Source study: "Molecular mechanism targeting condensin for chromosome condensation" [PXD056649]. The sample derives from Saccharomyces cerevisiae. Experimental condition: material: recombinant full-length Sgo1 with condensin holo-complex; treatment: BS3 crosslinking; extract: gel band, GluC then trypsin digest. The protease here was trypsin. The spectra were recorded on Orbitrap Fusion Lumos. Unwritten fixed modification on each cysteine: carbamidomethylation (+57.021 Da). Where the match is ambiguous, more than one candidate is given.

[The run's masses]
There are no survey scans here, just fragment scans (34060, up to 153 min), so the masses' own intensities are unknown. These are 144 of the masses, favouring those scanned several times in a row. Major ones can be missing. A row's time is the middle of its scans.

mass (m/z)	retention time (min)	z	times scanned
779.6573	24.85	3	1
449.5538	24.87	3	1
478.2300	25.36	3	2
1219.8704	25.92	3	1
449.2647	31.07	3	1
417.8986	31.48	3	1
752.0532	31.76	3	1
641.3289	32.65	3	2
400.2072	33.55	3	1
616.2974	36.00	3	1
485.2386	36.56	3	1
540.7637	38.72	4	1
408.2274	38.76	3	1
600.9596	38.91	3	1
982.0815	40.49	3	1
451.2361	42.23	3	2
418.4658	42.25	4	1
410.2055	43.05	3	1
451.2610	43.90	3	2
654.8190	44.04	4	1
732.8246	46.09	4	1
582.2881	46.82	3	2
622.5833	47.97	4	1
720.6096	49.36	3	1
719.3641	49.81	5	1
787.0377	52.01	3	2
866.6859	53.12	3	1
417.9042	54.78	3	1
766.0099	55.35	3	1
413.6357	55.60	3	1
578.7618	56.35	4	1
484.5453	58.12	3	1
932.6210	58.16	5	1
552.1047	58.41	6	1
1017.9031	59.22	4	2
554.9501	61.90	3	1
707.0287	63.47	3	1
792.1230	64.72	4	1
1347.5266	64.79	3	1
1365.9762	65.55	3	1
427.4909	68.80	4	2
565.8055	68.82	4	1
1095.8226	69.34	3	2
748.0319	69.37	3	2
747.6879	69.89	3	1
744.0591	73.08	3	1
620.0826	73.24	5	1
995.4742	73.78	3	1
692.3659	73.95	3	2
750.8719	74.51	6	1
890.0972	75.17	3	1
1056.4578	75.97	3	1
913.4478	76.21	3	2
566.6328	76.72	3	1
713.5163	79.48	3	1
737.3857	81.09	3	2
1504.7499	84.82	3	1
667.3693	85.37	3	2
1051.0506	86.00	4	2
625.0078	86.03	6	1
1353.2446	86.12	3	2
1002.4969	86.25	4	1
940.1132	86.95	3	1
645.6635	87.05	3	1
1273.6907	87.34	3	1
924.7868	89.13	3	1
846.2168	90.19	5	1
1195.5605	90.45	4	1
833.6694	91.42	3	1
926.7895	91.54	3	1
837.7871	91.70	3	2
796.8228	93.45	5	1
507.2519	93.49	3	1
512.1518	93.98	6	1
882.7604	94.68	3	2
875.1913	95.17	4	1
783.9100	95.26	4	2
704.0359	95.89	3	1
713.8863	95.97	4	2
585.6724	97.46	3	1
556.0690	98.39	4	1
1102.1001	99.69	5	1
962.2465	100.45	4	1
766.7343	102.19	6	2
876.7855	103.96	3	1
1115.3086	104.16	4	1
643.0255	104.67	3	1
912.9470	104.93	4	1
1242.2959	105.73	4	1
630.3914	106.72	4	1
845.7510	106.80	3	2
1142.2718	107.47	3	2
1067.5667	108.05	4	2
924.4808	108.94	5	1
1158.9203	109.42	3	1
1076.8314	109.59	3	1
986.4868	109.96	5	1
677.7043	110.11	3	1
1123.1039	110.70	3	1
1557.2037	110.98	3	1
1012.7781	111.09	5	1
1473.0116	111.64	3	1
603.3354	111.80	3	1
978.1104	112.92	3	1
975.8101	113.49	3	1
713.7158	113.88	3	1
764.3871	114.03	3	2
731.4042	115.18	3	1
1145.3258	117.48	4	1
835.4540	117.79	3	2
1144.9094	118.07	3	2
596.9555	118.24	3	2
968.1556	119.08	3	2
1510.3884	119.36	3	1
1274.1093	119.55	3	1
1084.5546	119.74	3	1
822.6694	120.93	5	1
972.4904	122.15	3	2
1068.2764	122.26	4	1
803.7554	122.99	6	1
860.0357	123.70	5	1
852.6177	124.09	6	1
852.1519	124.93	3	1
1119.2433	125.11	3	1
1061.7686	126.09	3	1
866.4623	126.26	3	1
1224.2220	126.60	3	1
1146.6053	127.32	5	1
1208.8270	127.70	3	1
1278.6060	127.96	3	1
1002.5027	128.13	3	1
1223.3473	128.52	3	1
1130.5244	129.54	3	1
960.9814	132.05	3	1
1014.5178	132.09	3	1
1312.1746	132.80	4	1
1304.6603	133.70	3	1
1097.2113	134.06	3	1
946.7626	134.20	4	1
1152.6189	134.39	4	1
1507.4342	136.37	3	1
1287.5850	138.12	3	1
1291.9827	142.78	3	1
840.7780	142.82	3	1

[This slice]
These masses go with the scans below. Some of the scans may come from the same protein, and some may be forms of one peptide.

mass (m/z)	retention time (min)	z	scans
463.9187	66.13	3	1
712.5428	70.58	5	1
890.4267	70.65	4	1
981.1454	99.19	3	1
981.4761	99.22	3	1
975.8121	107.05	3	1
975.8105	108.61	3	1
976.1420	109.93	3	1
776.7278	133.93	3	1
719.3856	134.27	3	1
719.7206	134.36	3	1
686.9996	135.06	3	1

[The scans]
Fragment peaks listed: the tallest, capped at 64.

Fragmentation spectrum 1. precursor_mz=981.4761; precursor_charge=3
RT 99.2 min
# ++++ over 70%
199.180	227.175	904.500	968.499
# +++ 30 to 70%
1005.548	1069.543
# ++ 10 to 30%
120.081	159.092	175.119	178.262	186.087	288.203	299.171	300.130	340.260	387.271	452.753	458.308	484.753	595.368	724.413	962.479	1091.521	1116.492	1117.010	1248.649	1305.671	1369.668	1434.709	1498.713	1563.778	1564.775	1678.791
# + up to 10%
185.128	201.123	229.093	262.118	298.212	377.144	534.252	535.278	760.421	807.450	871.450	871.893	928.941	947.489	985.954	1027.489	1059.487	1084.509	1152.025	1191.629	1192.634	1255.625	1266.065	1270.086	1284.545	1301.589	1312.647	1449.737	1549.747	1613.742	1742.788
Ranking:
1. LLIANNANFDIEDEGGWTPM(ox)EHAVLR via the M+1 peak | 0.99
Assignments: F immonium 120.081, W immonium 159.092, y1+ 175.119, internal IA 185.128, internal AN 186.087, a2+ 199.180, b2+ 227.175, internal NN 229.093, internal NF 262.118, y2+ 288.203, internal LIA 298.212, internal IAN 299.171, internal ANN 300.130, b3+ 340.260, internal NFD 377.144, y3+ 387.271, y8-CH4SO++ 452.753, y4+ 458.308, y8++ 484.753, y9++ 535.278, y5+ 595.368, y6+ 724.413, y7-CH4SO+ 807.450, y7+ 871.450, y15++ 871.893, y8-CH4SO+ 904.500, y8+ 968.499, y17++ 985.954, y9-CH4SO+ 1005.548, y18-CH4SO++ 1027.489, y18++ 1059.487, y9+ 1069.543, y20++ 1152.025, y10-CH4SO+ 1191.629, y10-CH4SO+ iso1 1192.634, y11-CH4SO+ 1248.649, y10+ 1255.625, y22++ 1266.065, y23++ 1301.589, y12-CH4SO+ 1305.671, y11+ 1312.647, y12+ 1369.668, y13-CH4SO+ 1434.709, y13+ 1498.713, y14-CH4SO+ 1549.747, y14+ 1613.742, y15-CH4SO+ 1678.791, y15+ 1742.788

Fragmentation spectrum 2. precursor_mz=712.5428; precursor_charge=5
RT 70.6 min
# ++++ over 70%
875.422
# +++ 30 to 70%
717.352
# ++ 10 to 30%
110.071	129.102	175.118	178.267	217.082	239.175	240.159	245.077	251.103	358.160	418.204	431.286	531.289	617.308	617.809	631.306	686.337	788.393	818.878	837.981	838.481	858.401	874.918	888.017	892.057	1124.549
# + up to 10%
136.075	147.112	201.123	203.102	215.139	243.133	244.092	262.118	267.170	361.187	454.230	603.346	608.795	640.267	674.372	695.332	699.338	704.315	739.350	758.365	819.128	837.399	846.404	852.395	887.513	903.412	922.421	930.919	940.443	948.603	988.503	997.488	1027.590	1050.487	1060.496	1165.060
Ranking:
1. DELVTHPHSQLNSGSEEKEPLNEISAGELNER | 0.90
Assignments: H immonium 110.071, y1+ 175.118, internal VT 201.123, internal EL-CO 215.139, a2+ 217.082, internal EL 243.133, internal NE 244.092, b2+ 245.077, b3+ 358.160, y3+ 418.204, internal EPLN 454.230, y4+ 531.289, b12++ 686.337, b6+ 695.332, y6-H2O+ 699.338, y6+ 717.352, b14++ 758.365, y7+ 788.393, y8-NH3+ 858.401, y8+ 875.422, b17-NH3++ 922.421, b17++ 930.919, y9+ 988.503, b19-H2O++ 1050.487

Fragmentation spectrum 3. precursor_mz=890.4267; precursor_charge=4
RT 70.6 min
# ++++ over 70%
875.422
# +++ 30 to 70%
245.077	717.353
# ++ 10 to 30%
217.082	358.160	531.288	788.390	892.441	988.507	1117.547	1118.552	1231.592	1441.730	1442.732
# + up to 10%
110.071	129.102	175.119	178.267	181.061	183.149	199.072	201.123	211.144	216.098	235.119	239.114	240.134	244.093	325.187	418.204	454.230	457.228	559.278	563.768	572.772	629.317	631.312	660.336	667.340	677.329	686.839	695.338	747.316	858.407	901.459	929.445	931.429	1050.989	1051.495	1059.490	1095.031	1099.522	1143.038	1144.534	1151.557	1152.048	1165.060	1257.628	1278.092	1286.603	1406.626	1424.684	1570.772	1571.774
Same neutral mass as scan 2, at another charge and at about the same time. Shared peaks include that scan's b6+, y1+, y3+, y4+, y6+, y7+, y8+ and y9+.
Ranking:
1. DELVTHPHSQLNSGSEEKEPLNEISAGELNER | 0.99
Assignments: H immonium 110.071, y1+ 175.119, internal PL-CO 183.149, internal VT 201.123, internal PL 211.144, internal SQ 216.098, a2+ 217.082, internal HP 235.119, internal TH 239.114, internal NE 244.093, b2+ 245.077, internal PLN 325.187, b3+ 358.160, y3+ 418.204, internal EPLN 454.230, b4+ 457.228, y4+ 531.288, y10++ 559.278, b10-H2O++ 563.768, b10++ 572.772, b11++ 629.317, y5+ 660.336, a6+ 667.340, b6-H2O+ 677.329, b6+ 695.338, y6+ 717.353, y7+ 788.390, y8+ 875.422, a8+ 901.459, b8+ 929.445, y9+ 988.507, b19++ 1059.490, y10+ 1117.547, y10+ iso1 1118.552, y21-NH3++ 1143.038, b10+ 1144.534, y11+ 1231.592, b11+ 1257.628, y13+ 1441.730, y13+ iso1 1442.732, y14+ 1570.772, y14+ iso1 1571.774

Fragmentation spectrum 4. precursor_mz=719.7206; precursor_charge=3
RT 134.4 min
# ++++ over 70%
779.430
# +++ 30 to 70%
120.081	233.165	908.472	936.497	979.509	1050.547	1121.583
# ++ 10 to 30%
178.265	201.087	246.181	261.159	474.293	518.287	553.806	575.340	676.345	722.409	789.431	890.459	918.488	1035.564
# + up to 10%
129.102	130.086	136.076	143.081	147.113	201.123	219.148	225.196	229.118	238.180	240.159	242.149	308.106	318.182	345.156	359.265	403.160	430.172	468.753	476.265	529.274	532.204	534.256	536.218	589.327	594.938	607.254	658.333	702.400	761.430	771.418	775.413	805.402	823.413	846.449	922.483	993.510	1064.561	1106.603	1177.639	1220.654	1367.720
Ranking:
1. LFGWTAIFVAAAEGFTDIVK via the M+1 peak | 0.99
Assignments: F immonium 120.081, y1-H2O+ 129.102, y1-NH3+ 130.086, internal AA 143.081, y1+ 147.113, internal AE 201.087, internal DI-CO 201.123, internal DI 229.118, a2+ 233.165, internal VAA 242.149, y2+ 246.181, b2+ 261.159, b3+ 318.182, internal GWT 345.156, y3+ 359.265, y4+ 474.293, y5+ 575.340, b6-H2O+ 658.333, b6+ 676.345, y6+ 722.409, a7+ 761.430, b7-H2O+ 771.418, y7+ 779.430, b7+ 789.431, y8-H2O+ 890.459, y8+ 908.472, b8-H2O+ 918.488, b8+ 936.497, y9+ 979.509, b9+ 1035.564, y10+ 1050.547, b10+ 1106.603, y11+ 1121.583, b11+ 1177.639, y12+ 1220.654, y13+ 1367.720

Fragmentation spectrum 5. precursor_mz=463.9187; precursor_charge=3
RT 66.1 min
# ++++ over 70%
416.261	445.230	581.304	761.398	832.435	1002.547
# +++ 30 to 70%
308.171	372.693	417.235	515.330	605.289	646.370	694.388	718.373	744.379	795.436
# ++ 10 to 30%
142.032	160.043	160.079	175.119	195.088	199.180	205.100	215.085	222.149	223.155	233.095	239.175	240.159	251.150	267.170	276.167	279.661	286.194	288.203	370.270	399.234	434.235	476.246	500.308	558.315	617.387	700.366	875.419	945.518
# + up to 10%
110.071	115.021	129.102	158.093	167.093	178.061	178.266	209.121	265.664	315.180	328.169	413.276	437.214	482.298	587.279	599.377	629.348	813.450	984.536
Ranking:
1. GHLHIADMVQIR | 0.99
Assignments: H immonium 110.071, y1-NH3+ 158.093, a2+ 167.093, y1+ 175.119, b2+ 195.088, internal HL-CO 223.155, internal HL 251.150, b5++ 279.661, y2+ 288.203, b3+ 308.171, b6++ 315.180, b7++ 372.693, y3-NH3+ 399.234, y3+ 416.261, a4+ 417.235, internal HIAD 437.214, b4+ 445.230, y4+ 515.330, b5+ 558.315, b6+ 629.348, y5+ 646.370, b7+ 744.379, y6+ 761.398, y7+ 832.435, b8+ 875.419, y8+ 945.518

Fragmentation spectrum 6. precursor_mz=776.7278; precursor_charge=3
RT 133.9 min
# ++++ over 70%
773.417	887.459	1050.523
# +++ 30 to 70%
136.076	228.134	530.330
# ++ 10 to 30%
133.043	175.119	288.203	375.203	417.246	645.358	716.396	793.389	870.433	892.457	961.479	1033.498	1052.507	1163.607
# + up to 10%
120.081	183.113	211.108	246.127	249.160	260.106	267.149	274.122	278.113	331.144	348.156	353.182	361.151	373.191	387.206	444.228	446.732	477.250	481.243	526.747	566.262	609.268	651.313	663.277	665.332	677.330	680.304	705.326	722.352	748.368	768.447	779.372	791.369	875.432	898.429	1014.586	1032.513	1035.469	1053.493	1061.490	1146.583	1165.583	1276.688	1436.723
Ranking:
1. LNFFEAAVCLLYNGADLEIR | 0.99
Assignments: F immonium 120.081, C(cam) immonium 133.043, Y immonium 136.076, y1+ 175.119, b2-NH3+ 211.108, b2+ 228.134, internal CL-CO 246.127, internal VC 260.106, internal CL 274.122, internal YN 278.113, y2+ 288.203, internal AVC 331.144, internal FEA 348.156, internal VCL 373.191, b3+ 375.203, internal CLL 387.206, y3+ 417.246, y8++ 444.228, y4+ 530.330, y5+ 645.358, b5+ 651.313, b6-NH3+ 705.326, y6+ 716.396, b6+ 722.352, y7+ 773.417, b7+ 793.389, y8-NH3+ 870.433, b8-NH3+ 875.432, y8+ 887.459, b8+ 892.457, y9-H2O+ 1032.513, y9-NH3+ 1033.498, b9-NH3+ 1035.469, y9+ 1050.523, y10-NH3+ 1146.583, y10+ 1163.607, b10+ 1165.583, y11+ 1276.688, y12+ 1436.723

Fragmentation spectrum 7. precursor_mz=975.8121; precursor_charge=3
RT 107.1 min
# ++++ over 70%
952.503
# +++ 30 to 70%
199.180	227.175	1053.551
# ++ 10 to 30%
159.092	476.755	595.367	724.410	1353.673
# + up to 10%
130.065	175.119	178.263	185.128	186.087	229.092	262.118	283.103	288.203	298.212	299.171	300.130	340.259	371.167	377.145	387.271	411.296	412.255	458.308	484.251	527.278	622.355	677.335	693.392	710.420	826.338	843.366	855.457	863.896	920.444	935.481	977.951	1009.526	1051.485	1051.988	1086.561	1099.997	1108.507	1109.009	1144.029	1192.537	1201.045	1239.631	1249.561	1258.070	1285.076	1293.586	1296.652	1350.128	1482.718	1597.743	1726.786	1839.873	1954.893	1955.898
Ranking:
1. LLIANNANFDIEDEGGWTPMEHAVLR | 0.99
Assignments: W immonium 159.092, y1+ 175.119, internal IA 185.128, internal AN 186.087, a2+ 199.180, b2+ 227.175, internal NN 229.092, internal NF 262.118, y2+ 288.203, internal LIA 298.212, internal IAN 299.171, internal ANN 300.130, b3+ 340.259, internal ANNA 371.167, internal NFD 377.145, y3+ 387.271, b4+ 411.296, internal LIAN 412.255, y4+ 458.308, y8++ 476.755, y9++ 527.278, y5+ 595.367, b6-NH3+ 622.355, y12++ 677.335, b7-NH3+ 693.392, b7+ 710.420, y6+ 724.410, y7+ 855.457, y15++ 863.896, y16++ 920.444, y8-NH3+ 935.481, y8+ 952.503, y17++ 977.951, y18++ 1051.485, y18++ iso1 1051.988, y9+ 1053.551, b10+ 1086.561, y19-NH3++ 1099.997, y19++ 1108.507, y19++ iso1 1109.009, y20++ 1144.029, y21-NH3++ 1192.537, y21++ 1201.045, y10+ 1239.631, y22-NH3++ 1249.561, y22++ 1258.070, y23-NH3++ 1285.076, y23++ 1293.586, y11+ 1296.652, y24++ 1350.128, y12+ 1353.673, y13+ 1482.718, y14+ 1597.743, y15+ 1726.786, y16+ 1839.873, y17+ 1954.893, b18-H2O+ 1955.898

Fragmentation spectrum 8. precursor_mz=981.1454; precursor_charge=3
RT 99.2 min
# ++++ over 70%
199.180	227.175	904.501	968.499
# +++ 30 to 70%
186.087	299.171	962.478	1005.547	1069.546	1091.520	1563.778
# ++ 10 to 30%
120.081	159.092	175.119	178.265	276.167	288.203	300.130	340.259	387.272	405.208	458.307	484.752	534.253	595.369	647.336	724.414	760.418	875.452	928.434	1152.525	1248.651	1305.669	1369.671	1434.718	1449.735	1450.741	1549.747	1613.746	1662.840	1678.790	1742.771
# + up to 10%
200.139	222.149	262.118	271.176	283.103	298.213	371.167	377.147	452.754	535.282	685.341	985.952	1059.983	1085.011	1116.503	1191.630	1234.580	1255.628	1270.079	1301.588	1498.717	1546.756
Compared with scan 7, the neutral mass is about 16.00 Da heavier. Shared peaks include that scan's b2+, b3+, y1+, y2+, y3+, y4+, y5+ and y6+. Shifted by that mass, divided by the ion's charge: scan 7's y8+ to 968.499, y8++ to 484.752, y9+ to 1069.546, y9++ to 535.282, y10+ to 1255.628.
Ranking:
1. LLIANNANFDIEDEGGWTPM(ox)EHAVLR | 0.99
Assignments: F immonium 120.081, W immonium 159.092, y1+ 175.119, internal AN 186.087, a2+ 199.180, b2+ 227.175, internal NF 262.118, y2-NH3+ 271.176, y2+ 288.203, internal LIA 298.213, internal IAN 299.171, internal ANN 300.130, b3+ 340.259, internal ANNA 371.167, internal NFD 377.147, y3+ 387.272, y8-CH4SO++ 452.754, y4+ 458.307, y8++ 484.752, y9++ 535.282, y5+ 595.369, y12++ 685.341, y6+ 724.414, y8-CH4SO+ 904.501, y16++ 928.434, y8+ 968.499, y17++ 985.952, y9-CH4SO+ 1005.547, y9+ 1069.546, y19++ 1116.503, y10-CH4SO+ 1191.630, y11-CH4SO+ 1248.651, y10+ 1255.628, y23++ 1301.588, y12-CH4SO+ 1305.669, y12+ 1369.671, y13-CH4SO+ 1434.718, y13+ 1498.717, y14-CH4SO+ 1549.747, y14+ 1613.746, y15-CH4SO+ 1678.790, y15+ 1742.771

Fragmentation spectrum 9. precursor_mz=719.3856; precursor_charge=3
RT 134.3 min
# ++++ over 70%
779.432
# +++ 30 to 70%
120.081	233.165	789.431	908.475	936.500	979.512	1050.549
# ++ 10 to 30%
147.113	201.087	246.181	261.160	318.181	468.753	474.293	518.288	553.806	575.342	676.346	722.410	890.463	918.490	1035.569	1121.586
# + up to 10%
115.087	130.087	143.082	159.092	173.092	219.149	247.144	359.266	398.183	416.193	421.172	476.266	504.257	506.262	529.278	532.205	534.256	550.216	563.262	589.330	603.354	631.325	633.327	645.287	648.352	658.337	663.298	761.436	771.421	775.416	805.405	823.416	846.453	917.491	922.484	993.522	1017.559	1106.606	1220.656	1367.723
Ranking:
1. LFGWTAIFVAAAEGFTDIVK | 0.99
Assignments: internal AA-CO 115.087, F immonium 120.081, y1-NH3+ 130.087, internal AA 143.082, y1+ 147.113, W immonium 159.092, internal TA 173.092, internal AE 201.087, internal FV-CO 219.149, a2+ 233.165, y2+ 246.181, internal FV 247.144, b2+ 261.160, b3+ 318.181, y3+ 359.266, internal GWTA 416.193, internal GFTD 421.172, y4+ 474.293, a4+ 476.266, b4+ 504.257, y5+ 575.342, a6+ 648.352, b6-H2O+ 658.337, b6+ 676.346, y6+ 722.410, a7+ 761.436, b7-H2O+ 771.421, y7+ 779.432, b7+ 789.431, y8-H2O+ 890.463, y8+ 908.475, b8-H2O+ 918.490, b8+ 936.500, y9+ 979.512, b9-H2O+ 1017.559, b9+ 1035.569, y10+ 1050.549, b10+ 1106.606, y11+ 1121.586, y12+ 1220.656, y13+ 1367.723

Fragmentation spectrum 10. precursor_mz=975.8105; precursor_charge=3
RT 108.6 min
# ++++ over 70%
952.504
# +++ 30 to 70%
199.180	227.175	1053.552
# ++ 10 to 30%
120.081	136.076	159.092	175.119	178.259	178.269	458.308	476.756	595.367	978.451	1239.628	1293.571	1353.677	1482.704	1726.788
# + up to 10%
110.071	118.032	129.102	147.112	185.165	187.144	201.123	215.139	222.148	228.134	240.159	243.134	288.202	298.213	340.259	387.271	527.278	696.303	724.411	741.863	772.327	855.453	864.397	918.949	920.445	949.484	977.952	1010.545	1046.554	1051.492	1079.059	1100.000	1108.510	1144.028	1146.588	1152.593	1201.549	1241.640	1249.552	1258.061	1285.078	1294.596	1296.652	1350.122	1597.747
Same precursor as scan 7, but 2 min later. Recurring here: that scan's y16++, y17++, y18++, y19++, y20++, y22++, y23++ and y24++.
Ranking:
1. LLIANNANFDIEDEGGWTPMEHAVLR | 0.99
Assignments: H immonium 110.071, F immonium 120.081, W immonium 159.092, y1+ 175.119, a2+ 199.180, internal IE-CO 215.139, b2+ 227.175, internal IE 243.134, y2+ 288.202, internal LIA 298.213, b3+ 340.259, y3+ 387.271, y4+ 458.308, y8++ 476.756, y9++ 527.278, y5+ 595.367, y6+ 724.411, y13++ 741.863, y7+ 855.453, y16++ 920.445, y8+ 952.504, y17++ 977.952, y17++ iso1 978.451, y18++ 1051.492, y9+ 1053.552, y19-NH3++ 1100.000, y19++ 1108.510, y20++ 1144.028, y10+ 1239.628, y22-NH3++ 1249.552, y22++ 1258.061, y23-NH3++ 1285.078, y23++ 1293.571, y11+ 1296.652, y24++ 1350.122, y12+ 1353.677, y13+ 1482.704, y14+ 1597.747, y15+ 1726.788

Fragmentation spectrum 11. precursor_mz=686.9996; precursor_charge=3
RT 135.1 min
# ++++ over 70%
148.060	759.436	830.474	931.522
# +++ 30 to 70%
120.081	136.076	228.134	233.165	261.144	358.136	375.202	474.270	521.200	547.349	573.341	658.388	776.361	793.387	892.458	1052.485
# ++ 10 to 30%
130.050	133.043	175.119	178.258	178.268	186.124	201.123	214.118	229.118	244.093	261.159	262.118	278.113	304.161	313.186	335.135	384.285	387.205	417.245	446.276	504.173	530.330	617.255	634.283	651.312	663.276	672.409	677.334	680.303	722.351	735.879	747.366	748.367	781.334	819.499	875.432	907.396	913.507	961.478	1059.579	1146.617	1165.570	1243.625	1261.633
Compared with scan 6, this peptide measures about 269.18 Da lighter. Shared peaks include that scan's b2+, b3+, b5+, b6+, b7+, b8+ and b10+. Shifted by that mass: scan 6's y3+ to 148.060 (y1+ here), y4+ to 261.144 (y2+ here), y9+ to 781.334 (y7+ here).
Ranking:
1. LNFFEAAVCLLYNGADLE | 0.99
Assignments: F immonium 120.081, y1-H2O+ 130.050, C(cam) immonium 133.043, Y immonium 136.076, y1+ 148.060, b2+ 228.134, internal GAD 244.093, y2+ 261.144, internal YNG 335.135, internal NGAD 358.136, b3+ 375.202, internal CLL 387.205, b5-NH3+ 634.283, b5+ 651.312, b6+ 722.351, b7-NH3+ 776.361, y7+ 781.334, b7+ 793.387, b8-NH3+ 875.432, b8+ 892.458, b9+ 1052.485, b10+ 1165.570, b11-NH3+ 1261.633

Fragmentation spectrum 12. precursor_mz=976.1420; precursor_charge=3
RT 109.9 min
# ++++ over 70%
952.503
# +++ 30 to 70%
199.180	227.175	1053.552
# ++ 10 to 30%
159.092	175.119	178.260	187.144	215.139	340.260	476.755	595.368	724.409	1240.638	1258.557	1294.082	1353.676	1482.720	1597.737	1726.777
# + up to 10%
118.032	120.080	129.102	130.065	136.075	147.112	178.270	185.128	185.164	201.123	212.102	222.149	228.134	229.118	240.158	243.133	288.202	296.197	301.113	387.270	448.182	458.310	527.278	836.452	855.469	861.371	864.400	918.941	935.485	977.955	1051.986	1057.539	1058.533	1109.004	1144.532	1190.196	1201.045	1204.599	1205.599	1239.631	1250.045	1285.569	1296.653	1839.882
Compared with scan 7, this peptide measures about 0.99 Da heavier. The peaks in common include scan 7's y10+, y11+, y12+, y13+, y14+, y15+, y16+ and y17++. Moved by the same mass, divided by the ion's charge: scan 7's y19++ to 1109.004, y20++ to 1144.532, y22++ to 1258.557, y23++ to 1294.082.
Ranking:
1. LLIANNAN(deam)FDIEDEGGWTPMEHAVLR | 0.55
2. LLIAN(deam)NANFDIEDEGGWTPMEHAVLR | 0.30
Positional isomers that this scan does not fully resolve.
Assignments, assuming the first: F immonium 120.080, W immonium 159.092, y1+ 175.119, internal IA 185.128, a2+ 199.180, internal DI-CO 201.123, internal IE-CO 215.139, b2+ 227.175, internal DI 229.118, internal IE 243.133, y2+ 288.202, internal NAN(deam) 301.113, b3+ 340.260, y3+ 387.270, internal NAN(deam)F 448.182, y4+ 458.310, y8++ 476.755, y9++ 527.278, y5+ 595.368, y6+ 724.409, y8-NH3+ 935.485, y8+ 952.503, y17++ 977.955, y9+ 1053.552, y19++ 1109.004, y20++ 1144.532, y10+ 1239.631, y10+ iso1 1240.638, y22-NH3++ 1250.045, y22++ 1258.557, y23-NH3++ 1285.569, y23++ 1294.082, y11+ 1296.653, y12+ 1353.676, y13+ 1482.720, y14+ 1597.737, y15+ 1726.777, y16+ 1839.882

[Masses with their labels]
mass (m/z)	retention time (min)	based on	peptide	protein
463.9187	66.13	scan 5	GHLHIADMVQIR	GDE1
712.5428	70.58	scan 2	DELVTHPHSQLNSGSEEKEPLNEISAGELNER	GDE1
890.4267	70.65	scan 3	DELVTHPHSQLNSGSEEKEPLNEISAGELNER	GDE1
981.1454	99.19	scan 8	LLIANNANFDIEDEGGWTPM(ox)EHAVLR	GDE1
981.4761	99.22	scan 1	LLIANNANFDIEDEGGWTPM(ox)EHAVLR via the M+1 peak	GDE1
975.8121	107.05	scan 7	LLIANNANFDIEDEGGWTPMEHAVLR	GDE1
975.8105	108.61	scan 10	LLIANNANFDIEDEGGWTPMEHAVLR	GDE1
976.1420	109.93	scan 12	LLIANNAN(deam)FDIEDEGGWTPMEHAVLR (site uncertain)	GDE1
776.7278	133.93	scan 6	LNFFEAAVCLLYNGADLEIR	GDE1
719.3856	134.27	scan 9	LFGWTAIFVAAAEGFTDIVK	GDE1
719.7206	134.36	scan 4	LFGWTAIFVAAAEGFTDIVK via the M+1 peak	GDE1
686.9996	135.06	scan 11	LNFFEAAVCLLYNGADLE	GDE1

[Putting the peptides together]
- Scans 1, 2, 3, 4, 5, 6, 7, 8, 9, 10, 11 and 12: 6 peptides of Glycerophosphocholine phosphodiesterase GDE1 (GDE1, Q02979). These scans cover residues 549-568 and 571-660 of its 1223 residues.